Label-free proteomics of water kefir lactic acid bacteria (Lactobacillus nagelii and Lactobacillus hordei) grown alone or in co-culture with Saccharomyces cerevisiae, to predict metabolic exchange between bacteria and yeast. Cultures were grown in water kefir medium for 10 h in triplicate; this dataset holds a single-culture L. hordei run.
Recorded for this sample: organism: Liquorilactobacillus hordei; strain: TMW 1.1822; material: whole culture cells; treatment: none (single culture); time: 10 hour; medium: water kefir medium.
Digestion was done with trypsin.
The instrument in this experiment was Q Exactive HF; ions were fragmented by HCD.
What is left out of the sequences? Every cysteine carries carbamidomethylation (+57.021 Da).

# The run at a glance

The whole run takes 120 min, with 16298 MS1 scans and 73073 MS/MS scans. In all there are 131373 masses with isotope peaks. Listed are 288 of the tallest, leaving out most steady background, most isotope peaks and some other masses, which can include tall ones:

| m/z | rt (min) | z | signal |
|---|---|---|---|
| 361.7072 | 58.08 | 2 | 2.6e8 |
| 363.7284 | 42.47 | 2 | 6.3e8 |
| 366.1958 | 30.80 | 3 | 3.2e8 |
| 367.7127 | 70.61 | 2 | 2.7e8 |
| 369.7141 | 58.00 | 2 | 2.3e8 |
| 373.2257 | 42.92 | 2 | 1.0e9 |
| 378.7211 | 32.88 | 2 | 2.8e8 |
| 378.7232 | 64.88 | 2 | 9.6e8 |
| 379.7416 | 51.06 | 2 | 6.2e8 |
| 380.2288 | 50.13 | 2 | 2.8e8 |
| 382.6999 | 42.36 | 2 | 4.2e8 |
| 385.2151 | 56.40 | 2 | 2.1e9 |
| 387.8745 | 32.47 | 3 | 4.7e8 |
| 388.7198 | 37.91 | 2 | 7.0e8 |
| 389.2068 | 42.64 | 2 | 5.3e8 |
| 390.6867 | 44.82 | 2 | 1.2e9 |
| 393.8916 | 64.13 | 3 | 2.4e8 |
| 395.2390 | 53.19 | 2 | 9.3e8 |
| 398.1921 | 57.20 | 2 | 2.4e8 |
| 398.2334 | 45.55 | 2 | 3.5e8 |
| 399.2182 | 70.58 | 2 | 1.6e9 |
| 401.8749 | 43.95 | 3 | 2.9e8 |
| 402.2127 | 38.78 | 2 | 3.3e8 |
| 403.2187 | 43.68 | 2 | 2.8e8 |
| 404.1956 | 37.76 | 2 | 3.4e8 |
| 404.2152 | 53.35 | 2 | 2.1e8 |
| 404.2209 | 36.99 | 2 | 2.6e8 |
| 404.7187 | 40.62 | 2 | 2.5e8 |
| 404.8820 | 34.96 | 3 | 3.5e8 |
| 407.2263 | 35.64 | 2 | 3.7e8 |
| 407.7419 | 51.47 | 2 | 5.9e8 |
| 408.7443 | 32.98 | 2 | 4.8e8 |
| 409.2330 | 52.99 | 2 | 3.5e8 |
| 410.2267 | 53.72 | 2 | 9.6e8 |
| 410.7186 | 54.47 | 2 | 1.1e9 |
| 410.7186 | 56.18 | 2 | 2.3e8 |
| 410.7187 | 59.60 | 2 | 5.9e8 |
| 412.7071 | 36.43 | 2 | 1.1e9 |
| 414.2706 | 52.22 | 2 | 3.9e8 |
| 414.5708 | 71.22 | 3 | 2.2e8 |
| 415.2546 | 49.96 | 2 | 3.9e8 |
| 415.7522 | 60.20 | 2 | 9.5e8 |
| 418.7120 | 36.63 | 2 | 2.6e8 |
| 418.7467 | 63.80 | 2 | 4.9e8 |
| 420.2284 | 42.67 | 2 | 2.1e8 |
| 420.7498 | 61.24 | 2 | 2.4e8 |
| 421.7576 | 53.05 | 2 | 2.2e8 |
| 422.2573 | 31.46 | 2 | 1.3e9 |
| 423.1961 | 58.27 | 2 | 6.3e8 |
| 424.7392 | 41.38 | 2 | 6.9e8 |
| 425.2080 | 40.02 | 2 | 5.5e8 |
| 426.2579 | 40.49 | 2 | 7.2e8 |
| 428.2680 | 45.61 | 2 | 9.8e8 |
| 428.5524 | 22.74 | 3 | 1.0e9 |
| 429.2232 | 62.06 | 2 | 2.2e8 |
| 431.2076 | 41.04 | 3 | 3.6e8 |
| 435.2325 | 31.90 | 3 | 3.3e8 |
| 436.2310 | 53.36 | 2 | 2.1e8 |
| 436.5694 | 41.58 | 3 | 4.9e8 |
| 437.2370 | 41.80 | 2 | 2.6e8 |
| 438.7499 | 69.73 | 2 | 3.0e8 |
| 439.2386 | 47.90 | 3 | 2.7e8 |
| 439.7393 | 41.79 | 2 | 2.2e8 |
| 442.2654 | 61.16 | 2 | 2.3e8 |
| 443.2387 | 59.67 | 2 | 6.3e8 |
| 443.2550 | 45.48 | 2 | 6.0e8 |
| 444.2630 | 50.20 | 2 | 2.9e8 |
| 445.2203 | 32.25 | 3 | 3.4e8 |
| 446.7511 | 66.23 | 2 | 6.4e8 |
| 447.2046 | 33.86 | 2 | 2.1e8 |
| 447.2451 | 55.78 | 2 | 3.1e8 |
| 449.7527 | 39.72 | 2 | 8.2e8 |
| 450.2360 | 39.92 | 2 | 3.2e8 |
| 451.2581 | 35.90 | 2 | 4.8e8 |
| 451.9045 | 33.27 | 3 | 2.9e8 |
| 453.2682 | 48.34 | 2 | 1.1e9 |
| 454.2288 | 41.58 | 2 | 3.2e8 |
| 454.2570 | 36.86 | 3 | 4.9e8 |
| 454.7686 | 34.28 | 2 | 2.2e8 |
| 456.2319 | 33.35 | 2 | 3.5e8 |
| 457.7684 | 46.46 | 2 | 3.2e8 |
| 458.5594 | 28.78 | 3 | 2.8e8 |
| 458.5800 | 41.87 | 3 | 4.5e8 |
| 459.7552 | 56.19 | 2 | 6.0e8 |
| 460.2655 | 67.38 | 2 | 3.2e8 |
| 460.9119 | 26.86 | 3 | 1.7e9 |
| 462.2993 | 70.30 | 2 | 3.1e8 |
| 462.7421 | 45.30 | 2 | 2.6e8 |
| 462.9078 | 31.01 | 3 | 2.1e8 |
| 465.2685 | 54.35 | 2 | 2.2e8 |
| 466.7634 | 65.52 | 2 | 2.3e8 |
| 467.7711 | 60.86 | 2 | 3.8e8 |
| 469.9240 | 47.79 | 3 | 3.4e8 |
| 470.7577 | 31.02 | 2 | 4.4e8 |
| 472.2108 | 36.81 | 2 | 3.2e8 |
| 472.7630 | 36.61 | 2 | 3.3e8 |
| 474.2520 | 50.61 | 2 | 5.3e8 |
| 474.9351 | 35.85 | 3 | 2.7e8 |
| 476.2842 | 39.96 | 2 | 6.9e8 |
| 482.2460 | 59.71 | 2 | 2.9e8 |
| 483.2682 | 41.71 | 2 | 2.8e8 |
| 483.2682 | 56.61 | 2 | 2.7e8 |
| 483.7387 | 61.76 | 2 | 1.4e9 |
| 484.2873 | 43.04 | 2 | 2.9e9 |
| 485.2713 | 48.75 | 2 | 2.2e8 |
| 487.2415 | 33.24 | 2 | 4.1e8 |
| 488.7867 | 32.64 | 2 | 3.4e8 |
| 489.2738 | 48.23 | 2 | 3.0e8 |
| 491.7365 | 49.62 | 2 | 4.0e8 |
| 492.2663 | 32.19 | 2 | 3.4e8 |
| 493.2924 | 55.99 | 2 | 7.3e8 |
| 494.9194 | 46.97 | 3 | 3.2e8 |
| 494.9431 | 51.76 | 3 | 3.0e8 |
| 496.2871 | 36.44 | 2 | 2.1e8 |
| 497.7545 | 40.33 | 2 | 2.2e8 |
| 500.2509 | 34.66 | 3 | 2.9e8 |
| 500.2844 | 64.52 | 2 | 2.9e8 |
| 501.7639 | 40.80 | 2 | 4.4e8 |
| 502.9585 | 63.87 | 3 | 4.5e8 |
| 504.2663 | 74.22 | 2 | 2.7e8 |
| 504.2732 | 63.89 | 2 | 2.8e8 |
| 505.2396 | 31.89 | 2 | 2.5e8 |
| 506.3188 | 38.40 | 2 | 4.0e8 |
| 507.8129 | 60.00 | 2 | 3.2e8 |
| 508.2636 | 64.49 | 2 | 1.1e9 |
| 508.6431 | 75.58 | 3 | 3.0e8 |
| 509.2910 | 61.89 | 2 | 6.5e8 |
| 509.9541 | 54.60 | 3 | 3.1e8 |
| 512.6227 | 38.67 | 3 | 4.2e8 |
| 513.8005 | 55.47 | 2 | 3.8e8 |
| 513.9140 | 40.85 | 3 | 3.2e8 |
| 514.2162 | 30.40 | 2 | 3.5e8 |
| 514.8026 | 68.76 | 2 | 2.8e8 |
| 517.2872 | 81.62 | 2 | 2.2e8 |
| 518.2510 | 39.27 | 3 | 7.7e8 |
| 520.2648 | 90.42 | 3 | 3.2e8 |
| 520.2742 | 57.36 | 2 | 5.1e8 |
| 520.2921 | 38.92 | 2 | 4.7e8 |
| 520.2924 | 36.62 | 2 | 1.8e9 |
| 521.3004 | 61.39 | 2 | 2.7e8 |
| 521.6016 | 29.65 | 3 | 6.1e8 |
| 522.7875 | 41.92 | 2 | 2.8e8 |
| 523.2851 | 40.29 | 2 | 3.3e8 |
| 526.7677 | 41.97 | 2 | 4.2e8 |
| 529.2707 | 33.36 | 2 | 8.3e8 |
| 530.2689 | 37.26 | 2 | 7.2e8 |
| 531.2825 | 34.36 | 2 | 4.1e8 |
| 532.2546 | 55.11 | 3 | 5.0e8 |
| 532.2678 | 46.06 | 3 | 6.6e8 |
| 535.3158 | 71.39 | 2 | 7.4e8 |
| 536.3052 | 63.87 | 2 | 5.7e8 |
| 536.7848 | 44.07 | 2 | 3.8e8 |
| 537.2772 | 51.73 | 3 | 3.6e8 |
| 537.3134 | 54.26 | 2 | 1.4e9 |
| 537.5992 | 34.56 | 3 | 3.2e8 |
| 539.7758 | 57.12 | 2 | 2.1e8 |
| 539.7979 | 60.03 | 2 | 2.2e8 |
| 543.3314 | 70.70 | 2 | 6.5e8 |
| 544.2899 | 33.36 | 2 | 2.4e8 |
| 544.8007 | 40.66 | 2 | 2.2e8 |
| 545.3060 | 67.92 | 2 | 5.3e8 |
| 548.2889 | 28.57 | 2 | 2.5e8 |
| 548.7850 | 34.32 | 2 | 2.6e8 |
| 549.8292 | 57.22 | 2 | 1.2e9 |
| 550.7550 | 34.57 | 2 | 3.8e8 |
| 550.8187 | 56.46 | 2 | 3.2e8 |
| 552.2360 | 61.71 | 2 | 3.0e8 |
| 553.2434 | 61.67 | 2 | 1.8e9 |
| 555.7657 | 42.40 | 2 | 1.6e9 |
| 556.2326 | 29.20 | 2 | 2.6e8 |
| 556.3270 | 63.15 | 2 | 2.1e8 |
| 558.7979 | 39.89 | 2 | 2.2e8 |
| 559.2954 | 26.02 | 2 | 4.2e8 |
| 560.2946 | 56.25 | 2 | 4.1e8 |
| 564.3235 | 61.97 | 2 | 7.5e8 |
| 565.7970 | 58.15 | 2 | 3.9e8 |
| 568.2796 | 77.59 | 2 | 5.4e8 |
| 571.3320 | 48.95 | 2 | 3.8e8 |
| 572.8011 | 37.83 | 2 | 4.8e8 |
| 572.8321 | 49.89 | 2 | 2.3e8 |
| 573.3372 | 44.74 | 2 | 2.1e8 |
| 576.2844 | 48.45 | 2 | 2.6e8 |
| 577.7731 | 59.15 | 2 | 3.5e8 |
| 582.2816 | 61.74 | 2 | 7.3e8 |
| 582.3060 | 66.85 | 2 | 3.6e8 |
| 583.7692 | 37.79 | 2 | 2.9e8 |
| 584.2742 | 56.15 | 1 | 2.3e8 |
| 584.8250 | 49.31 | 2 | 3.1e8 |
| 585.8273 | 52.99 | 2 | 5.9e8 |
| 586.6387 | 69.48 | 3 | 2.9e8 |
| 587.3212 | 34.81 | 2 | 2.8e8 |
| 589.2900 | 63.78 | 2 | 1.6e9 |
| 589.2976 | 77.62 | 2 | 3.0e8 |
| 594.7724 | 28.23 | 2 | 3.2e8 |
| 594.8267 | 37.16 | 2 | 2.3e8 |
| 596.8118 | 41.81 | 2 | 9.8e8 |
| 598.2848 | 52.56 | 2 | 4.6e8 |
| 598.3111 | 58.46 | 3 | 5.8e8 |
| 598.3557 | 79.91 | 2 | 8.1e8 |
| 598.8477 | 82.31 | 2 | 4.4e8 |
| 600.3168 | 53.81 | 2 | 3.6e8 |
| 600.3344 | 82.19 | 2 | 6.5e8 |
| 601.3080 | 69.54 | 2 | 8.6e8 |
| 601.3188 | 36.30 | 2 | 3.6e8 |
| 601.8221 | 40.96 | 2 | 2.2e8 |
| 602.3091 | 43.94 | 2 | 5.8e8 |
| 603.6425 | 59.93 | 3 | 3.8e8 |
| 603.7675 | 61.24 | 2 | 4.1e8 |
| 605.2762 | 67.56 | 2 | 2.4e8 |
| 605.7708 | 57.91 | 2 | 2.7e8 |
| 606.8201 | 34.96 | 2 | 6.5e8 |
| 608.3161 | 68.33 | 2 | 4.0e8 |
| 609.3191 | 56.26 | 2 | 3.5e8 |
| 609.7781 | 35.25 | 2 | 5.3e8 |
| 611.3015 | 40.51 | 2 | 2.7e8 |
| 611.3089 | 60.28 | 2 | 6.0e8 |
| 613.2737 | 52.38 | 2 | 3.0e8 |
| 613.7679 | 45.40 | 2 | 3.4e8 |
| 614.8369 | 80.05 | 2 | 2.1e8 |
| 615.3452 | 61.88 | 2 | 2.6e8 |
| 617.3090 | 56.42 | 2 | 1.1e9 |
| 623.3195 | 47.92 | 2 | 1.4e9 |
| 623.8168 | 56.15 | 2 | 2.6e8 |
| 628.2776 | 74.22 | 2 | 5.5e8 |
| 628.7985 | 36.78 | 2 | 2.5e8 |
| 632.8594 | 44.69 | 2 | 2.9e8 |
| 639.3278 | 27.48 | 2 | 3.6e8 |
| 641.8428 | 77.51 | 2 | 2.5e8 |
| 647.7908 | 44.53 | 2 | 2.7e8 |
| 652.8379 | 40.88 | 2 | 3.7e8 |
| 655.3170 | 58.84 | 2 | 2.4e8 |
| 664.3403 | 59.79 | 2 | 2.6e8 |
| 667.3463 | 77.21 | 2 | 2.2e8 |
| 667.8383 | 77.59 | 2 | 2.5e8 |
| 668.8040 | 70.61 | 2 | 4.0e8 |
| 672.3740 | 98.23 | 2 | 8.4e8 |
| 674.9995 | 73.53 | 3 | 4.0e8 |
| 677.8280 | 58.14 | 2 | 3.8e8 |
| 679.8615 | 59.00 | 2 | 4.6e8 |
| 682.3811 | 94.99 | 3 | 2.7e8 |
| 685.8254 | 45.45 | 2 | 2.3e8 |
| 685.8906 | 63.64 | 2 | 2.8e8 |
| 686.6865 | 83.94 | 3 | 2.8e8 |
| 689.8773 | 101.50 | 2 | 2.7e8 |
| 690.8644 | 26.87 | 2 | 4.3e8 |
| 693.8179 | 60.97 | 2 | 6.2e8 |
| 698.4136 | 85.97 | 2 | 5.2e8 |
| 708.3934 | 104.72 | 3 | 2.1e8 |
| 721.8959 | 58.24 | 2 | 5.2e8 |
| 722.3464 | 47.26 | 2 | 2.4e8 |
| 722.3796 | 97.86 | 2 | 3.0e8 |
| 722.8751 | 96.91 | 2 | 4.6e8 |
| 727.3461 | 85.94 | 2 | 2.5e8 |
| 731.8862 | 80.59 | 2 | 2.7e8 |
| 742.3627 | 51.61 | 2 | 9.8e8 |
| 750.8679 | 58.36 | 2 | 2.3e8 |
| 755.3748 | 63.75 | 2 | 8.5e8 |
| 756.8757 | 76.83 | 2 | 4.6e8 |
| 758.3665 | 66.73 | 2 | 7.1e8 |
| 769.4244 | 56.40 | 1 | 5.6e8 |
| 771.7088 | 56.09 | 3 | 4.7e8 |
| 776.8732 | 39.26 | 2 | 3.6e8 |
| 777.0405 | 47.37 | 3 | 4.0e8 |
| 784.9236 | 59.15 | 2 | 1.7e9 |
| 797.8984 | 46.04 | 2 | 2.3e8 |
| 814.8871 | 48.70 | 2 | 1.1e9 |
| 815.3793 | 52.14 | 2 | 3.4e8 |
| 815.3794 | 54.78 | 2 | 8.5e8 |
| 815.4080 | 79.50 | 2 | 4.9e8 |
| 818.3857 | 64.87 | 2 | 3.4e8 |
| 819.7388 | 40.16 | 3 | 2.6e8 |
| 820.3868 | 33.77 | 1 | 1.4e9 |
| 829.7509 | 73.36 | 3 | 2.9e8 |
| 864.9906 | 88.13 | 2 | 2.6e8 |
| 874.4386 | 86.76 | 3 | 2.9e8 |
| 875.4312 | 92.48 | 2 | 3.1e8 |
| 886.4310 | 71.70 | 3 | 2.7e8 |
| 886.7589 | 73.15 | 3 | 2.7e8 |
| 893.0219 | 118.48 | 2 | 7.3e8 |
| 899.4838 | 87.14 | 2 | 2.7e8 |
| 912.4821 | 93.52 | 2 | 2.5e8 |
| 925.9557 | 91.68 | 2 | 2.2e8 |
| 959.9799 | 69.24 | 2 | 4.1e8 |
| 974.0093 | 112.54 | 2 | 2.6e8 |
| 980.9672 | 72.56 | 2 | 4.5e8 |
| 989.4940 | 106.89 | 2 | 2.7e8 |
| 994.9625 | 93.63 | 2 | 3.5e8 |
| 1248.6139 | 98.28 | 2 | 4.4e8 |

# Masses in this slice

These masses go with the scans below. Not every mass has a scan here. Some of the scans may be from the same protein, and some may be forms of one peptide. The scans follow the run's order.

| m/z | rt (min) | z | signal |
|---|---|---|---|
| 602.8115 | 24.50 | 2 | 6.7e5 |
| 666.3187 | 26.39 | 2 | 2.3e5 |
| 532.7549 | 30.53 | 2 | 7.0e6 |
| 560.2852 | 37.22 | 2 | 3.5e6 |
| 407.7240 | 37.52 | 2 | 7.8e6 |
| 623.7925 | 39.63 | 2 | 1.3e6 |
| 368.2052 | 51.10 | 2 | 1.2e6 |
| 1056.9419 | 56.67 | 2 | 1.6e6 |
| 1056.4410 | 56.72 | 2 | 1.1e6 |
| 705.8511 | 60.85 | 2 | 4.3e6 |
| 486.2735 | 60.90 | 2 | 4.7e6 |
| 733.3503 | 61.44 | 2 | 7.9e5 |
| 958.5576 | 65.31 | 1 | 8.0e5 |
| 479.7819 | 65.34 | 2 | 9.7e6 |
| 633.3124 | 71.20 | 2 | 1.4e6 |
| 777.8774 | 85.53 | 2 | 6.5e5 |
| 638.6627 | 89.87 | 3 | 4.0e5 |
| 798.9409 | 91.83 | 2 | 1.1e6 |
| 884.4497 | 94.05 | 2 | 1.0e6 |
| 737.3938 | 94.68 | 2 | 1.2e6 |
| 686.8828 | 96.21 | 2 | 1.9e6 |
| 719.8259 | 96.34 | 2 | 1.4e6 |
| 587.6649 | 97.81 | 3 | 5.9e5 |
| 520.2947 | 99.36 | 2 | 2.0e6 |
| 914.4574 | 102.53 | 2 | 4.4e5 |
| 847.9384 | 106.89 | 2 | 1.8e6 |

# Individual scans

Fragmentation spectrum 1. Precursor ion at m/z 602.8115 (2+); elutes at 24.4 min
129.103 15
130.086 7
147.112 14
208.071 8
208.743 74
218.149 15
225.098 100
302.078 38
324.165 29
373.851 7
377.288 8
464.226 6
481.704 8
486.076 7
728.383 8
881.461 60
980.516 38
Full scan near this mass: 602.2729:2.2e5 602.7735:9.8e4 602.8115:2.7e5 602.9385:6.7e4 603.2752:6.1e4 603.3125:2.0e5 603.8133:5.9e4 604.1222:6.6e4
Rank 1: SHVSTSTASSIK
Estimated probability: 0.90
Alternative assignments: none
Source protein: Uncharacterized protein (BSQ49_02050, A0A3Q8CX26, Liquorilactobacillus hordei)
Annotated peaks: 147.112: y1, 881.461: y9, 980.516: y10, 225.098: b2, 324.165: b3, 129.103: y1-18, 130.086: y1-17

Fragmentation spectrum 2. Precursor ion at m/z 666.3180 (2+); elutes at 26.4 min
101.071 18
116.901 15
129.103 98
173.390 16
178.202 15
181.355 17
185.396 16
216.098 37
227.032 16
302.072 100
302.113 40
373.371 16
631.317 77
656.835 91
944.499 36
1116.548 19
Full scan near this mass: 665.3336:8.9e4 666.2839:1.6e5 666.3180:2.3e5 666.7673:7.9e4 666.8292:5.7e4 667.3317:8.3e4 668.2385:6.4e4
Rank 1: unassigned

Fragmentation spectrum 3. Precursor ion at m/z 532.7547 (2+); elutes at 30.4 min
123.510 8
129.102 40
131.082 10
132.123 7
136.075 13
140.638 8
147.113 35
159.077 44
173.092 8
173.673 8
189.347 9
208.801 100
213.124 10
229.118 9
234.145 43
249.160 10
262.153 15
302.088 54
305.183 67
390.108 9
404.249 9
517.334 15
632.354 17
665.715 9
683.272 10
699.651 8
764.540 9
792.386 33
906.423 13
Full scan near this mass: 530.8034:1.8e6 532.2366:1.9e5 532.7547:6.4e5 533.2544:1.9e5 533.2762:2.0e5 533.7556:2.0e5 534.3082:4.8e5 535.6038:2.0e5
Rank 1: TGNCDLVASK
Estimated probability: 0.99
Alternative assignments: none
Source protein: Bacteriocin immunity protein (BSQ49_01965, A0A3Q8C8P7, Liquorilactobacillus hordei)
Annotated peaks: 147.113: y1, 234.145: y2, 305.183: y3, 404.249: y4, 517.334: y5, 632.354: y6, 792.386: y7, 906.423: y8, 159.077: b2, 129.102: y1-18, 131.082: a2, 229.118: int DL, 390.108: int NCD

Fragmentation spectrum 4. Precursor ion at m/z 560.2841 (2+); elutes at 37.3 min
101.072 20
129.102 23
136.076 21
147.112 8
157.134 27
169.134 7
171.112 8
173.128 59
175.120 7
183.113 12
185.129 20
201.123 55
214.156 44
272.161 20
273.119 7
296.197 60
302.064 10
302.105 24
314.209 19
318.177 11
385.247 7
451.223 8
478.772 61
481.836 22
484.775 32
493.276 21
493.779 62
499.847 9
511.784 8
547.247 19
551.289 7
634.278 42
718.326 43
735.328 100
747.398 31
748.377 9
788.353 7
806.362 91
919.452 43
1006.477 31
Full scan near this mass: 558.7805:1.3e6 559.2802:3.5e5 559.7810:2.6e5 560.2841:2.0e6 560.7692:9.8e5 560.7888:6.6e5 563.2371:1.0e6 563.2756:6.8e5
Rank 1: LSLATSNDNGK
Estimated probability: 0.99
Alternative assignments: none
Source protein: Uncharacterized protein (BSQ49_02050, A0A3Q8CX26, Liquorilactobacillus hordei)
Annotated peaks: 147.112: y1, 318.177: y3, 547.247: y5, 634.278: y6, 735.328: y7, 806.362: y8, 919.452: y9, 1006.477: y10, 201.123: b2, 314.209: b3, 385.247: b4, 129.102: y1-18, 788.353: y8-18, 451.223: y9-18^2+, 183.113: b2-18, 296.197: b3-18, 173.128: a2, 157.134: int LA-28, 185.129: int LA, 272.161: int SLA

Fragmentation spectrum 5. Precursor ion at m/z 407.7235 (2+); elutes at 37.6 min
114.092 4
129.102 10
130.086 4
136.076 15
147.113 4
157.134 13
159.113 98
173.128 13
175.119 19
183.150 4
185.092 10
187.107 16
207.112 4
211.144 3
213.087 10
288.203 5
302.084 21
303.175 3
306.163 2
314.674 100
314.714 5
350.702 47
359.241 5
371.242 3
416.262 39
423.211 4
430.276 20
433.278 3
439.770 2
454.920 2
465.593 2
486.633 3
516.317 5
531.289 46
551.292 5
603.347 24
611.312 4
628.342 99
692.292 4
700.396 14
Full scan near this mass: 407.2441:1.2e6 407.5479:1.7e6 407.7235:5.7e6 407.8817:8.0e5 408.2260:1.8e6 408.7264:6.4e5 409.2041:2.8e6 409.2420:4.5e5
Rank 1: SVPDLQR
Estimated probability: 0.99
Alternative assignments: none
Source protein: Phosphate transport system permease protein PstA (BSQ49_08570, A0A3S6QQF5, Liquorilactobacillus hordei)
Annotated peaks: 175.119: y1, 303.175: y2, 416.262: y3, 531.289: y4, 628.342: y5, 314.674: y5^2+, 187.107: b2, 611.312: y5-17, 306.163: y5-17^2+, 159.113: a2, 185.092: int PD-28, 213.087: int PD

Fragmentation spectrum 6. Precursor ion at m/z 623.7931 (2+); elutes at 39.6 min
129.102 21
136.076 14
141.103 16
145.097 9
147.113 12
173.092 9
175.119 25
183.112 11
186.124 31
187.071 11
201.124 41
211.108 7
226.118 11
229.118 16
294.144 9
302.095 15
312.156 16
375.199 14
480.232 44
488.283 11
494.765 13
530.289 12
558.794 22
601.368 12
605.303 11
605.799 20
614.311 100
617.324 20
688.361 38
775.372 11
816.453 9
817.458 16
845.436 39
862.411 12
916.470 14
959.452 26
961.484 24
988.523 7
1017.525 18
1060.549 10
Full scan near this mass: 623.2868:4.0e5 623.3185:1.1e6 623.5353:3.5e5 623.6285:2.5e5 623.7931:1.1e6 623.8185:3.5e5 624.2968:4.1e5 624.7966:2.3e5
Rank 1: unknown

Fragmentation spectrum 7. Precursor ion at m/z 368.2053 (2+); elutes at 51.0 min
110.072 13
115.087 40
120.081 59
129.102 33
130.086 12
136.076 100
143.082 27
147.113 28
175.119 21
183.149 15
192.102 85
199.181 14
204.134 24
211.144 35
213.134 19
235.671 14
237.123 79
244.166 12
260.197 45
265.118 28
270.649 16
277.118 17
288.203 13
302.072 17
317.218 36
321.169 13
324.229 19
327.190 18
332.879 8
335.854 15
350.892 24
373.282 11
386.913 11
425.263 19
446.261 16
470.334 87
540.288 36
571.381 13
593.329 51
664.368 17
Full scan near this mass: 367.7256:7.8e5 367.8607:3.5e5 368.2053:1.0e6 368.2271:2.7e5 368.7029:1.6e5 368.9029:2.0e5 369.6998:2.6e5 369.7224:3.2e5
Rank 1: AAFELGK
Estimated probability: 0.99
Alternative assignments: none
Source protein: Cytokinin riboside 5'-monophosphate phosphoribohydrolase (BSQ49_04535, A0A3S6QTB9, Liquorilactobacillus hordei)
Annotated peaks: 147.113: y1, 204.134: y2, 317.218: y3, 446.261: y4, 593.329: y5, 664.368: y6, 143.082: b2, 129.102: y1-18, 130.086: y1-17, 115.087: a2, 120.081: Imm-F

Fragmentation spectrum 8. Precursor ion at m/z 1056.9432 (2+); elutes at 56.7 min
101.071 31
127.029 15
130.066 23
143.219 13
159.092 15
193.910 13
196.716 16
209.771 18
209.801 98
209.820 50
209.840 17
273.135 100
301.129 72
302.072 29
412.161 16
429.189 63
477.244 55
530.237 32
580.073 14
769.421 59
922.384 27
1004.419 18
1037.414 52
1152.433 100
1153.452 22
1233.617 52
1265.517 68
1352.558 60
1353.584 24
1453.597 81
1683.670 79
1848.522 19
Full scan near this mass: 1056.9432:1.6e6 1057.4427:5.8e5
Rank 1: NWQTETSLDDNTDDSTNR at M+1
Estimated probability: 0.99
Alternative assignments: none
Source protein: Uncharacterized protein (BSQ49_02050, A0A3Q8CX26, Liquorilactobacillus hordei)
Annotated peaks: 477.244: y4, 922.384: y8, 1037.414: y9, 1152.433: y10, 1265.517: y11, 1352.558: y12, 1453.597: y13, 1683.670: y15, 301.129: b2, 429.189: b3, 530.237: b4, 412.161: b3-17, 273.135: a2, 101.071: Imm-Q, 159.092: Imm-W

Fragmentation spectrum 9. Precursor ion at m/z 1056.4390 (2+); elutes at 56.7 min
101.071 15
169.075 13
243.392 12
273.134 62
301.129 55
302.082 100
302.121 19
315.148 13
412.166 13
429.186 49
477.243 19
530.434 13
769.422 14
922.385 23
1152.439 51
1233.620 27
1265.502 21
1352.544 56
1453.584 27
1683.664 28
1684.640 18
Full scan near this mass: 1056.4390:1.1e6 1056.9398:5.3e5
Rank 1: NWQTETSLDDNTDDSTNR
Estimated probability: 0.90
Alternative assignments: none
Source protein: Uncharacterized protein (BSQ49_02050, A0A3Q8CX26, Liquorilactobacillus hordei)
Annotated peaks: 477.243: y4, 922.385: y8, 1152.439: y10, 1265.502: y11, 1352.544: y12, 1453.584: y13, 1683.664: y15, 301.129: b2, 429.186: b3, 412.166: b3-17, 273.134: a2, 101.071: Imm-Q

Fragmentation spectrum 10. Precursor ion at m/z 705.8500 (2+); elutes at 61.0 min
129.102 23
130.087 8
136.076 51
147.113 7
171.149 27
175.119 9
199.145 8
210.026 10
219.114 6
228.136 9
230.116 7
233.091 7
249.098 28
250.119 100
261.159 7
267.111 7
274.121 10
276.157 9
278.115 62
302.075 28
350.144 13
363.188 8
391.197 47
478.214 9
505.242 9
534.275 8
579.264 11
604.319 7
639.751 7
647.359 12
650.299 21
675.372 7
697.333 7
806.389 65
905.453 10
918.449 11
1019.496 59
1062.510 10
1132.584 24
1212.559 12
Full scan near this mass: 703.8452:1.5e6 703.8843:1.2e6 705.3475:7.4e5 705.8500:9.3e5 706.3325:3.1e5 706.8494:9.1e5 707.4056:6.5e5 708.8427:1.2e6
Rank 1: none found

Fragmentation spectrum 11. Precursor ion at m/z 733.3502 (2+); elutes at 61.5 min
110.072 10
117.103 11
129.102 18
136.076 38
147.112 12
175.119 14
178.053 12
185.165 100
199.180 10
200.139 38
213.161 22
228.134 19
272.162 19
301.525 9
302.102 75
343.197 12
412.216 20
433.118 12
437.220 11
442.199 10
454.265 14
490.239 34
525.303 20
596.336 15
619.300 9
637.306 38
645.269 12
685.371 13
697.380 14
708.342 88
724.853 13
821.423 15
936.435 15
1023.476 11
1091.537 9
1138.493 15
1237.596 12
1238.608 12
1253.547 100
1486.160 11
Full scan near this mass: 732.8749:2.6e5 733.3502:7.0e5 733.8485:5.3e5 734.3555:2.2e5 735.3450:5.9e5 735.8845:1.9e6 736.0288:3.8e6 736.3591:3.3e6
Rank 1: VIDDSDIAFSNNR
Estimated probability: 0.99
Alternative assignments: none
Source protein: Multidrug MFS transporter (BSQ49_04340, A0A3S6QPA0, Liquorilactobacillus hordei)
Annotated peaks: 175.119: y1, 490.239: y4, 637.306: y5, 708.342: y6, 821.423: y7, 936.435: y8, 1023.476: y9, 1138.493: y10, 1253.547: y11, 213.161: b2, 645.269: b6, 619.300: y5-18, 185.165: a2, 433.118: int DDSD

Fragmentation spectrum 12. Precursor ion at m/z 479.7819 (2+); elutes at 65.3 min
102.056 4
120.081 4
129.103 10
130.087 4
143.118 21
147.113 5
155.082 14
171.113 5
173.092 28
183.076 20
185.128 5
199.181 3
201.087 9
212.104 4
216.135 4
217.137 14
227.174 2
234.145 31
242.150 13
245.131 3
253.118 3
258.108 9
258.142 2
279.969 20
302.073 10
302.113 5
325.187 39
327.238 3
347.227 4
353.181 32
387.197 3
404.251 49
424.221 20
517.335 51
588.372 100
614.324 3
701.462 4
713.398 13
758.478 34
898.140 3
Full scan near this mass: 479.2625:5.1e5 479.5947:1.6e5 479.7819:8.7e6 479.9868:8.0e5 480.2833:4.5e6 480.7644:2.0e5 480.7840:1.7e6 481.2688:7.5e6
Rank 1: EAGLALGLSK
Estimated probability: 0.99
Alternative assignments: none
Source protein: Phosphate transport system permease protein PstA (BSQ49_08570, A0A3S6QQF5, Liquorilactobacillus hordei)
Annotated peaks: 147.113: y1, 234.145: y2, 347.227: y3, 404.251: y4, 517.335: y5, 588.372: y6, 701.462: y7, 758.478: y8, 201.087: b2, 258.108: b3, 129.103: y1-18, 130.087: y1-17, 216.135: y2-18, 183.076: b2-18, 353.181: b4-18, 424.221: b5-18, 102.056: a1, 173.092: a2, 143.118: int GL-28, 171.113: int GL, 185.128: int LA, 242.150: int AGL

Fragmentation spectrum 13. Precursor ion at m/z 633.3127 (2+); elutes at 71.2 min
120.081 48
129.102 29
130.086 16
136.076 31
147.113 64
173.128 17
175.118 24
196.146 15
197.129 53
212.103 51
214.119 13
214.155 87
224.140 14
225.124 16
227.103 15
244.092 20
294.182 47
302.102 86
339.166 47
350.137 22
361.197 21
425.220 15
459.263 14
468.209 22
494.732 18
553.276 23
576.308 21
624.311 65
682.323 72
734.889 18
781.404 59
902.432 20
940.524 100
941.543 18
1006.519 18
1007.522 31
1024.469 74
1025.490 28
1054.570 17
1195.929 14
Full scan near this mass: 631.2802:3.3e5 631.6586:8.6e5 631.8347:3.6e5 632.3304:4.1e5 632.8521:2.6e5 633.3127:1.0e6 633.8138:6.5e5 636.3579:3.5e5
Rank 1: QLNEVEGAMFK
Estimated probability: 0.99
Alternative assignments: none
Source protein: Multidrug MFS transporter (BSQ49_04340, A0A3S6QPA0, Liquorilactobacillus hordei)
Annotated peaks: 147.113: y1, 294.182: y2, 425.220: y3, 553.276: y5, 682.323: y6, 781.404: y7, 1024.469: y9, 129.102: y1-18, 130.086: y1-17, 224.140: b2-18, 225.124: b2-17, 339.166: b3-17, 468.209: b4-17, 214.155: a2, 624.311: parent-18^2+, 244.092: int NE, 120.081: Imm-F

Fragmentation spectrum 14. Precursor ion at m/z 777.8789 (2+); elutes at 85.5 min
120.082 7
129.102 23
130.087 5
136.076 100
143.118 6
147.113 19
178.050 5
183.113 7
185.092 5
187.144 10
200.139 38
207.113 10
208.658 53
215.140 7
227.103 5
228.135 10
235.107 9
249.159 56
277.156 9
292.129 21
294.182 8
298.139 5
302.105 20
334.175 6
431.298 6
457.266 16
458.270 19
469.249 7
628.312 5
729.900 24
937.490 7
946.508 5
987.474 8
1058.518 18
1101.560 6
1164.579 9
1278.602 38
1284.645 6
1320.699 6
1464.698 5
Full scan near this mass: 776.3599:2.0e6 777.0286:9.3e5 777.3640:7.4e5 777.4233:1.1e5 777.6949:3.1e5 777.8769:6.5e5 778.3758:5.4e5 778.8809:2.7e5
Rank 1: YIGYANSYTLDFK
Estimated probability: 0.99
Alternative assignments: none
Source protein: Uncharacterized protein (BSQ49_02050, A0A3Q8CX26, Liquorilactobacillus hordei)
Annotated peaks: 147.113: y1, 294.182: y2, 987.474: y8, 1058.518: y9, 1278.602: y11, 277.156: b2, 334.175: b3, 129.102: y1-18, 130.087: y1-17, 249.159: a2, 187.144: int TL-28, 207.113: int YA-28, 215.140: int TL, 235.107: int YA, 292.129: int GYA, 120.082: Imm-F, 136.076: Imm-Y

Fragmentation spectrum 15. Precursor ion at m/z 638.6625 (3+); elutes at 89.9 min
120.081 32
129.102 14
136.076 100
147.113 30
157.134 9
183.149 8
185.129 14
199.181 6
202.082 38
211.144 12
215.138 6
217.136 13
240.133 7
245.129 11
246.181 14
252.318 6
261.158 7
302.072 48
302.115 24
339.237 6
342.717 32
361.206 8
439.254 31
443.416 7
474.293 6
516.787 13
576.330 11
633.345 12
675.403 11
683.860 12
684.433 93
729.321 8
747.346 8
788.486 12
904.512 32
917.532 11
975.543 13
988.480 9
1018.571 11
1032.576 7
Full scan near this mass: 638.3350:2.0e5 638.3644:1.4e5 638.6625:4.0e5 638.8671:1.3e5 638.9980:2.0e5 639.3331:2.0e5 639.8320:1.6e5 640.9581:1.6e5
Rank 1: no confident match

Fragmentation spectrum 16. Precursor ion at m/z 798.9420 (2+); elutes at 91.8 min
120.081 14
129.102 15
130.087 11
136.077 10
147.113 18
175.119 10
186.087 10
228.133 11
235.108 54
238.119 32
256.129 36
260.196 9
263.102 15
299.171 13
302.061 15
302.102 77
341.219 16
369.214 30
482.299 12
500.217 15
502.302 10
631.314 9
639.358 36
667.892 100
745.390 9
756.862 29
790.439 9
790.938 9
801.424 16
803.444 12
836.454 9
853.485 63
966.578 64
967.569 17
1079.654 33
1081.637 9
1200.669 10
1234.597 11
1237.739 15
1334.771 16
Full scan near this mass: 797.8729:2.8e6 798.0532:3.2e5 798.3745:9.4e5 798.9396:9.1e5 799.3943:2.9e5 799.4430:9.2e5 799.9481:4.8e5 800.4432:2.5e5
Rank 1: DFPSALITLHNQIK
Estimated probability: 0.99
Alternative assignments: none
Source protein: Bacteriocin immunity protein (BSQ49_01965, A0A3Q8C8P7, Liquorilactobacillus hordei)
Annotated peaks: 147.113: y1, 260.196: y2, 502.302: y4, 639.358: y5, 853.485: y7, 966.578: y8, 1079.654: y9, 1237.739: y11, 1334.771: y12, 667.892: y12^2+, 263.102: b2, 631.314: b6, 129.102: y1-18, 130.087: y1-17, 836.454: y7-17, 500.217: b5-18, 235.108: a2, 790.439: parent-17^2+, 238.119: int PSA-18, 256.129: int PSA, 369.214: int PSAL, 482.299: int PSALI, 120.081: Imm-F, 790.938: parent-17^2+ isotope

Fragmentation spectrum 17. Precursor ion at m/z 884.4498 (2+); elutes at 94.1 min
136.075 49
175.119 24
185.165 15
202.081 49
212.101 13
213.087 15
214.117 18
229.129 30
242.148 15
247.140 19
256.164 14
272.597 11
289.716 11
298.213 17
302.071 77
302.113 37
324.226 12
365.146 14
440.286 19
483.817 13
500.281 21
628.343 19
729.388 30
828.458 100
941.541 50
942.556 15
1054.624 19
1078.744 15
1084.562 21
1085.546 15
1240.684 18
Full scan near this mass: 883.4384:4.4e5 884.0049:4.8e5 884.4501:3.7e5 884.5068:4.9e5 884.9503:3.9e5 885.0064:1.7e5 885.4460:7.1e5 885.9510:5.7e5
Rank 1: SNYYDALIVTGAPLDR
Estimated probability: 0.99
Alternative assignments: none
Source protein: Homoserine O-acetyltransferase (metAA, A0A3Q8C967, Liquorilactobacillus hordei)
Annotated peaks: 175.119: y1, 500.281: y4, 628.343: y6, 729.388: y7, 828.458: y8, 941.541: y9, 1054.624: y10, 1240.684: y12, 202.081: b2, 365.146: b3, 298.213: int ALI, 136.075: Imm-Y

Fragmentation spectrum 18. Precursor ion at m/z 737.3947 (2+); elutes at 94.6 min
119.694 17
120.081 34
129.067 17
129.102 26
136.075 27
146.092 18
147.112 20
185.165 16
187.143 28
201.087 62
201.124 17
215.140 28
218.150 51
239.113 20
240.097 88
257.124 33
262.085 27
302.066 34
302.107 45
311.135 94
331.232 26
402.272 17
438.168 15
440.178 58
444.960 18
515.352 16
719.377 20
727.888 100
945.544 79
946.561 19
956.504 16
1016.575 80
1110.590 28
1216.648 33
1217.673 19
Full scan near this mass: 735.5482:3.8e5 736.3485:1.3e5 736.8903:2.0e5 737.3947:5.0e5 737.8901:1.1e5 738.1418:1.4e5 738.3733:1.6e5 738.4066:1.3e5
Rank 1: QQAEAGEMILALAK at M+1
Estimated probability: 0.99
Alternative assignments: none
Source protein: Bacteriocin immunity protein (BSQ49_01965, A0A3Q8C8P7, Liquorilactobacillus hordei)
Annotated peaks: 147.112: y1, 218.150: y2, 331.232: y3, 402.272: y4, 515.352: y5, 945.544: y9, 1016.575: y10, 1216.648: y12, 257.124: b2, 129.102: y1-18, 201.124: y2-17, 239.113: b2-18, 240.097: b2-17, 311.135: b3-17, 440.178: b4-17, 727.888: parent-18^2+, 129.067: int AG, 201.087: int AE

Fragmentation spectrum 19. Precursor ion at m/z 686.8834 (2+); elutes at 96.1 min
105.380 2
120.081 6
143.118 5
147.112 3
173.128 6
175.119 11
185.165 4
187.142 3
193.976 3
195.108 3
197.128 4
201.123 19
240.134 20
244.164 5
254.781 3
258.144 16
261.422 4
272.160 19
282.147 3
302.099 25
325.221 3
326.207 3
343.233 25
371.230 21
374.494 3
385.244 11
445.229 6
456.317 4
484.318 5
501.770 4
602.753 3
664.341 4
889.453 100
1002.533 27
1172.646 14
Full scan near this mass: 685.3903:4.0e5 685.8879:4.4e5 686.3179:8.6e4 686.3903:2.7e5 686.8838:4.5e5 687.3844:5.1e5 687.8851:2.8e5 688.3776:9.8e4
Rank 1: VTGILPQNLFDR
Estimated probability: 0.99
Alternative assignments: none
Source protein: Cytokinin riboside 5'-monophosphate phosphoribohydrolase (BSQ49_04535, A0A3S6QTB9, Liquorilactobacillus hordei)
Annotated peaks: 175.119: y1, 664.341: y5, 889.453: y7, 445.229: y7^2+, 1002.533: y8, 501.770: y8^2+, 1172.646: y10, 201.123: b2, 258.144: b3, 371.230: b4, 484.318: b5, 240.134: b3-18, 173.128: a2, 343.233: a4, 456.317: a5, 272.160: int TGI, 385.244: int TGIL, 120.081: Imm-F

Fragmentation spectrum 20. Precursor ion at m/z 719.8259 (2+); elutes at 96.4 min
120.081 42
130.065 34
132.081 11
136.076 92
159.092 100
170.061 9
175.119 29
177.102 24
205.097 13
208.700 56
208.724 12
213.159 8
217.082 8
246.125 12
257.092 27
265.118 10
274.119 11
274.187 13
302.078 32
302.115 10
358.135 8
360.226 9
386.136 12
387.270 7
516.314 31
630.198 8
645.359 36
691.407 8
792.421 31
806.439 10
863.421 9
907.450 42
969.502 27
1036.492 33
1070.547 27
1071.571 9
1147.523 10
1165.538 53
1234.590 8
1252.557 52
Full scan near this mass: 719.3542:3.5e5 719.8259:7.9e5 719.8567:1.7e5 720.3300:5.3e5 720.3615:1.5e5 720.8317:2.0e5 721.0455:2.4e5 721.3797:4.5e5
Rank 1: WSEEDFEELVR
Estimated probability: 0.99
Alternative assignments: none
Source protein: DUF3013 domain-containing protein (BSQ49_06625, A0A3Q8CXM7, Liquorilactobacillus hordei)
Annotated peaks: 175.119: y1, 274.187: y2, 387.270: y3, 516.314: y4, 645.359: y5, 792.421: y6, 907.450: y7, 1036.492: y8, 1165.538: y9, 1252.557: y10, 274.119: b2, 1147.523: y9-18, 246.125: a2, 213.159: int LV, 217.082: int SE, 120.081: Imm-F, 159.092: Imm-W

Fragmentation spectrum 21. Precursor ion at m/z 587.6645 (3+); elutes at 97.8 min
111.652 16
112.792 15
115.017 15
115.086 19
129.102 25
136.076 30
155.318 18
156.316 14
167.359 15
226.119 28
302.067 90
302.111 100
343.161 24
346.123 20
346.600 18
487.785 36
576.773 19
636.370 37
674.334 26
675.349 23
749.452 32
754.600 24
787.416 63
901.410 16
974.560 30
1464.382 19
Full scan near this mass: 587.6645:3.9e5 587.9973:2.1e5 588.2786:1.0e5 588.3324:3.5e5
Rank 1: KTSLDELPQLYNVLK
Estimated probability: 0.90
Alternative assignments: none
Source protein: Multidrug MFS transporter (BSQ49_04340, A0A3S6QPA0, Liquorilactobacillus hordei)
Annotated peaks: 636.370: y5, 749.452: y6, 974.560: y8, 487.785: y8^2+, 674.334: b6, 787.416: b7, 129.102: y1-18, 136.076: Imm-Y

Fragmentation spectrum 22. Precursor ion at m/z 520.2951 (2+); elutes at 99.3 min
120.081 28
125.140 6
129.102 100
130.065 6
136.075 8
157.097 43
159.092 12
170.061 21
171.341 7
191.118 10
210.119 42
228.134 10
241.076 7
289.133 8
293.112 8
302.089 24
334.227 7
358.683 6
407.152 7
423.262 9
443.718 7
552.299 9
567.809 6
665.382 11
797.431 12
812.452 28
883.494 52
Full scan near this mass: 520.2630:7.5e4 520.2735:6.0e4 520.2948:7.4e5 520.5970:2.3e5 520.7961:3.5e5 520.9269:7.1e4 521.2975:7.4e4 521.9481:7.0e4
Rank 1: GVAFLEYLK
Estimated probability: 0.99
Alternative assignments: none
Source protein: DUF3013 domain-containing protein (BSQ49_06625, A0A3Q8CXM7, Liquorilactobacillus hordei)
Annotated peaks: 423.262: y3, 552.299: y4, 665.382: y5, 812.452: y6, 883.494: y7, 157.097: b2, 228.134: b3, 129.102: a2, 293.112: int EY, 120.081: Imm-F, 136.075: Imm-Y

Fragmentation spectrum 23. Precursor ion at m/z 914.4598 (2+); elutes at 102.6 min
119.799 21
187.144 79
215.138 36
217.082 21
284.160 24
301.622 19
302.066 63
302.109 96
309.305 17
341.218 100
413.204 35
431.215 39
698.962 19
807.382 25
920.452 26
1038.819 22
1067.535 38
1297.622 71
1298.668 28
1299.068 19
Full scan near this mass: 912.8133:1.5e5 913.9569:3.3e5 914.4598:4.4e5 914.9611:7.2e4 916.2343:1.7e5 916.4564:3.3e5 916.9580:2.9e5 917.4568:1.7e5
Rank 1: TLSEVTEFIDTYSPPK at M+1
Estimated probability: 0.90
Alternative assignments: none
Source protein: Cytokinin riboside 5'-monophosphate phosphoribohydrolase (BSQ49_04535, A0A3S6QTB9, Liquorilactobacillus hordei)
Annotated peaks: 341.218: y3, 807.382: y7, 1067.535: y9, 1297.622: y11, 215.138: b2, 431.215: b4, 284.160: b3-18, 413.204: b4-18, 187.144: a2, 217.082: int SE

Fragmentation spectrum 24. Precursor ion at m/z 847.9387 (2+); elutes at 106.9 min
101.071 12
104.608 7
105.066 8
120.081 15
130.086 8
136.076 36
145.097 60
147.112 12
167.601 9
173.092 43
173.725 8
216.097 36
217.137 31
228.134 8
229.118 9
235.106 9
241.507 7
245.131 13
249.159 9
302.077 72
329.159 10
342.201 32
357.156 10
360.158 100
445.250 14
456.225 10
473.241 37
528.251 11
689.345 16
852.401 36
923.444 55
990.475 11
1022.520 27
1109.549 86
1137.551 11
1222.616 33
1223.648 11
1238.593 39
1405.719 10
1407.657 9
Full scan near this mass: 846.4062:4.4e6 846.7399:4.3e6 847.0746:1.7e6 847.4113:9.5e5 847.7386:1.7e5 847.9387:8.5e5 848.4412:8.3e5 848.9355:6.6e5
Rank 1: MLDLLSVAYADEQVK
Estimated probability: 0.99
Alternative assignments: none
Source protein: Bacteriocin immunity protein (BSQ49_01965, A0A3Q8C8P7, Liquorilactobacillus hordei)
Annotated peaks: 147.112: y1, 689.345: y6, 852.401: y7, 923.444: y8, 1022.520: y9, 1109.549: y10, 1222.616: y11, 245.131: b2, 360.158: b3, 473.241: b4, 130.086: y1-17, 217.137: a2, 445.250: a4, 228.134: int QV, 229.118: int LD, 235.106: int AY, 342.201: int LDL, 101.071: Imm-Q, 136.076: Imm-Y

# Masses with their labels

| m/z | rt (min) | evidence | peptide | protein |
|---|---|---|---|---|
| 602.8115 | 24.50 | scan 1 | SHVSTSTASSIK | Uncharacterized protein (A0A3Q8CX26) |
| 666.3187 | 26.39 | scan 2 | unassigned | - |
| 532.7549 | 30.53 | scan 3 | TGNCDLVASK | Bacteriocin immunity protein (A0A3Q8C8P7) |
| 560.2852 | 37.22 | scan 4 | LSLATSNDNGK | Uncharacterized protein (A0A3Q8CX26) |
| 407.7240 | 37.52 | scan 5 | SVPDLQR | Phosphate transport system permease protein PstA (A0A3S6QQF5) |
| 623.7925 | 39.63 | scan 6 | unassigned | - |
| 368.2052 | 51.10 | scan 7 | AAFELGK | Cytokinin riboside 5'-monophosphate phosphoribohydrolase (A0A3S6QTB9) |
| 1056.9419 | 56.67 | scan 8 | NWQTETSLDDNTDDSTNR at M+1 | Uncharacterized protein (A0A3Q8CX26) |
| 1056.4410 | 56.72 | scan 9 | NWQTETSLDDNTDDSTNR | Uncharacterized protein (A0A3Q8CX26) |
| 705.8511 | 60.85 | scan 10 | unassigned | - |
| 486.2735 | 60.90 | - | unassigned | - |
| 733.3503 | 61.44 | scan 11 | VIDDSDIAFSNNR | Multidrug MFS transporter (A0A3S6QPA0) |
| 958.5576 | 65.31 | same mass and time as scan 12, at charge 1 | EAGLALGLSK | Phosphate transport system permease protein PstA (A0A3S6QQF5) |
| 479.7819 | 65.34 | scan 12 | EAGLALGLSK | Phosphate transport system permease protein PstA (A0A3S6QQF5) |
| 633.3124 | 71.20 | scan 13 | QLNEVEGAMFK | Multidrug MFS transporter (A0A3S6QPA0) |
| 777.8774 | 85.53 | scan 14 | YIGYANSYTLDFK | Uncharacterized protein (A0A3Q8CX26) |
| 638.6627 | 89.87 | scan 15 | unassigned | - |
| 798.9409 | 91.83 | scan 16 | DFPSALITLHNQIK | Bacteriocin immunity protein (A0A3Q8C8P7) |
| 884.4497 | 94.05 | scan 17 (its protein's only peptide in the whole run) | SNYYDALIVTGAPLDR | metAA (rests on one peptide) |
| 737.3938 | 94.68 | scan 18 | QQAEAGEMILALAK at M+1 | Bacteriocin immunity protein (A0A3Q8C8P7) |
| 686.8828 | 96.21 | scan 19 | VTGILPQNLFDR | Cytokinin riboside 5'-monophosphate phosphoribohydrolase (A0A3S6QTB9) |
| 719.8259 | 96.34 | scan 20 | WSEEDFEELVR | DUF3013 domain-containing protein (A0A3Q8CXM7) |
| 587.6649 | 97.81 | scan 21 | KTSLDELPQLYNVLK | Multidrug MFS transporter (A0A3S6QPA0) |
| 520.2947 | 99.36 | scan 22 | GVAFLEYLK | DUF3013 domain-containing protein (A0A3Q8CXM7) |
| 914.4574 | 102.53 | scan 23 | TLSEVTEFIDTYSPPK at M+1 | Cytokinin riboside 5'-monophosphate phosphoribohydrolase (A0A3S6QTB9) |
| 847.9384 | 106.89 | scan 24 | MLDLLSVAYADEQVK | Bacteriocin immunity protein (A0A3Q8C8P7) |

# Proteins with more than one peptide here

- Scans 1, 4, 8, 9 and 14: 4 peptides of Uncharacterized protein (BSQ49_02050, A0A3Q8CX26, Liquorilactobacillus hordei). These scans cover residues 93-104, 122-134 and 192-220 of its 253 residues.
- Scans 3, 16, 18 and 24: 4 peptides of Bacteriocin immunity protein (BSQ49_01965, A0A3Q8C8P7, Liquorilactobacillus hordei). These scans cover residues 10-38, 43-52 and 67-80 of its 100 residues.
- Scans 5 and 12: 2 peptides of Phosphate transport system permease protein PstA (BSQ49_08570, A0A3S6QQF5, Liquorilactobacillus hordei). These scans cover residues 158-174 of its 295 residues.
- Scans 7, 19 and 23: 3 peptides of Cytokinin riboside 5'-monophosphate phosphoribohydrolase (BSQ49_04535, A0A3S6QTB9, Liquorilactobacillus hordei). These scans cover residues 21-27, 60-71 and 168-183 of its 188 residues.
- Scans 11, 13 and 21: 3 peptides of Multidrug MFS transporter (BSQ49_04340, A0A3S6QPA0, Liquorilactobacillus hordei). These scans cover residues 2-14, 101-111 and 127-141 of its 225 residues.
- Scans 20 and 22: 2 peptides of DUF3013 domain-containing protein (BSQ49_06625, A0A3Q8CXM7, Liquorilactobacillus hordei). These scans cover residues 103-111 and 141-151 of its 165 residues.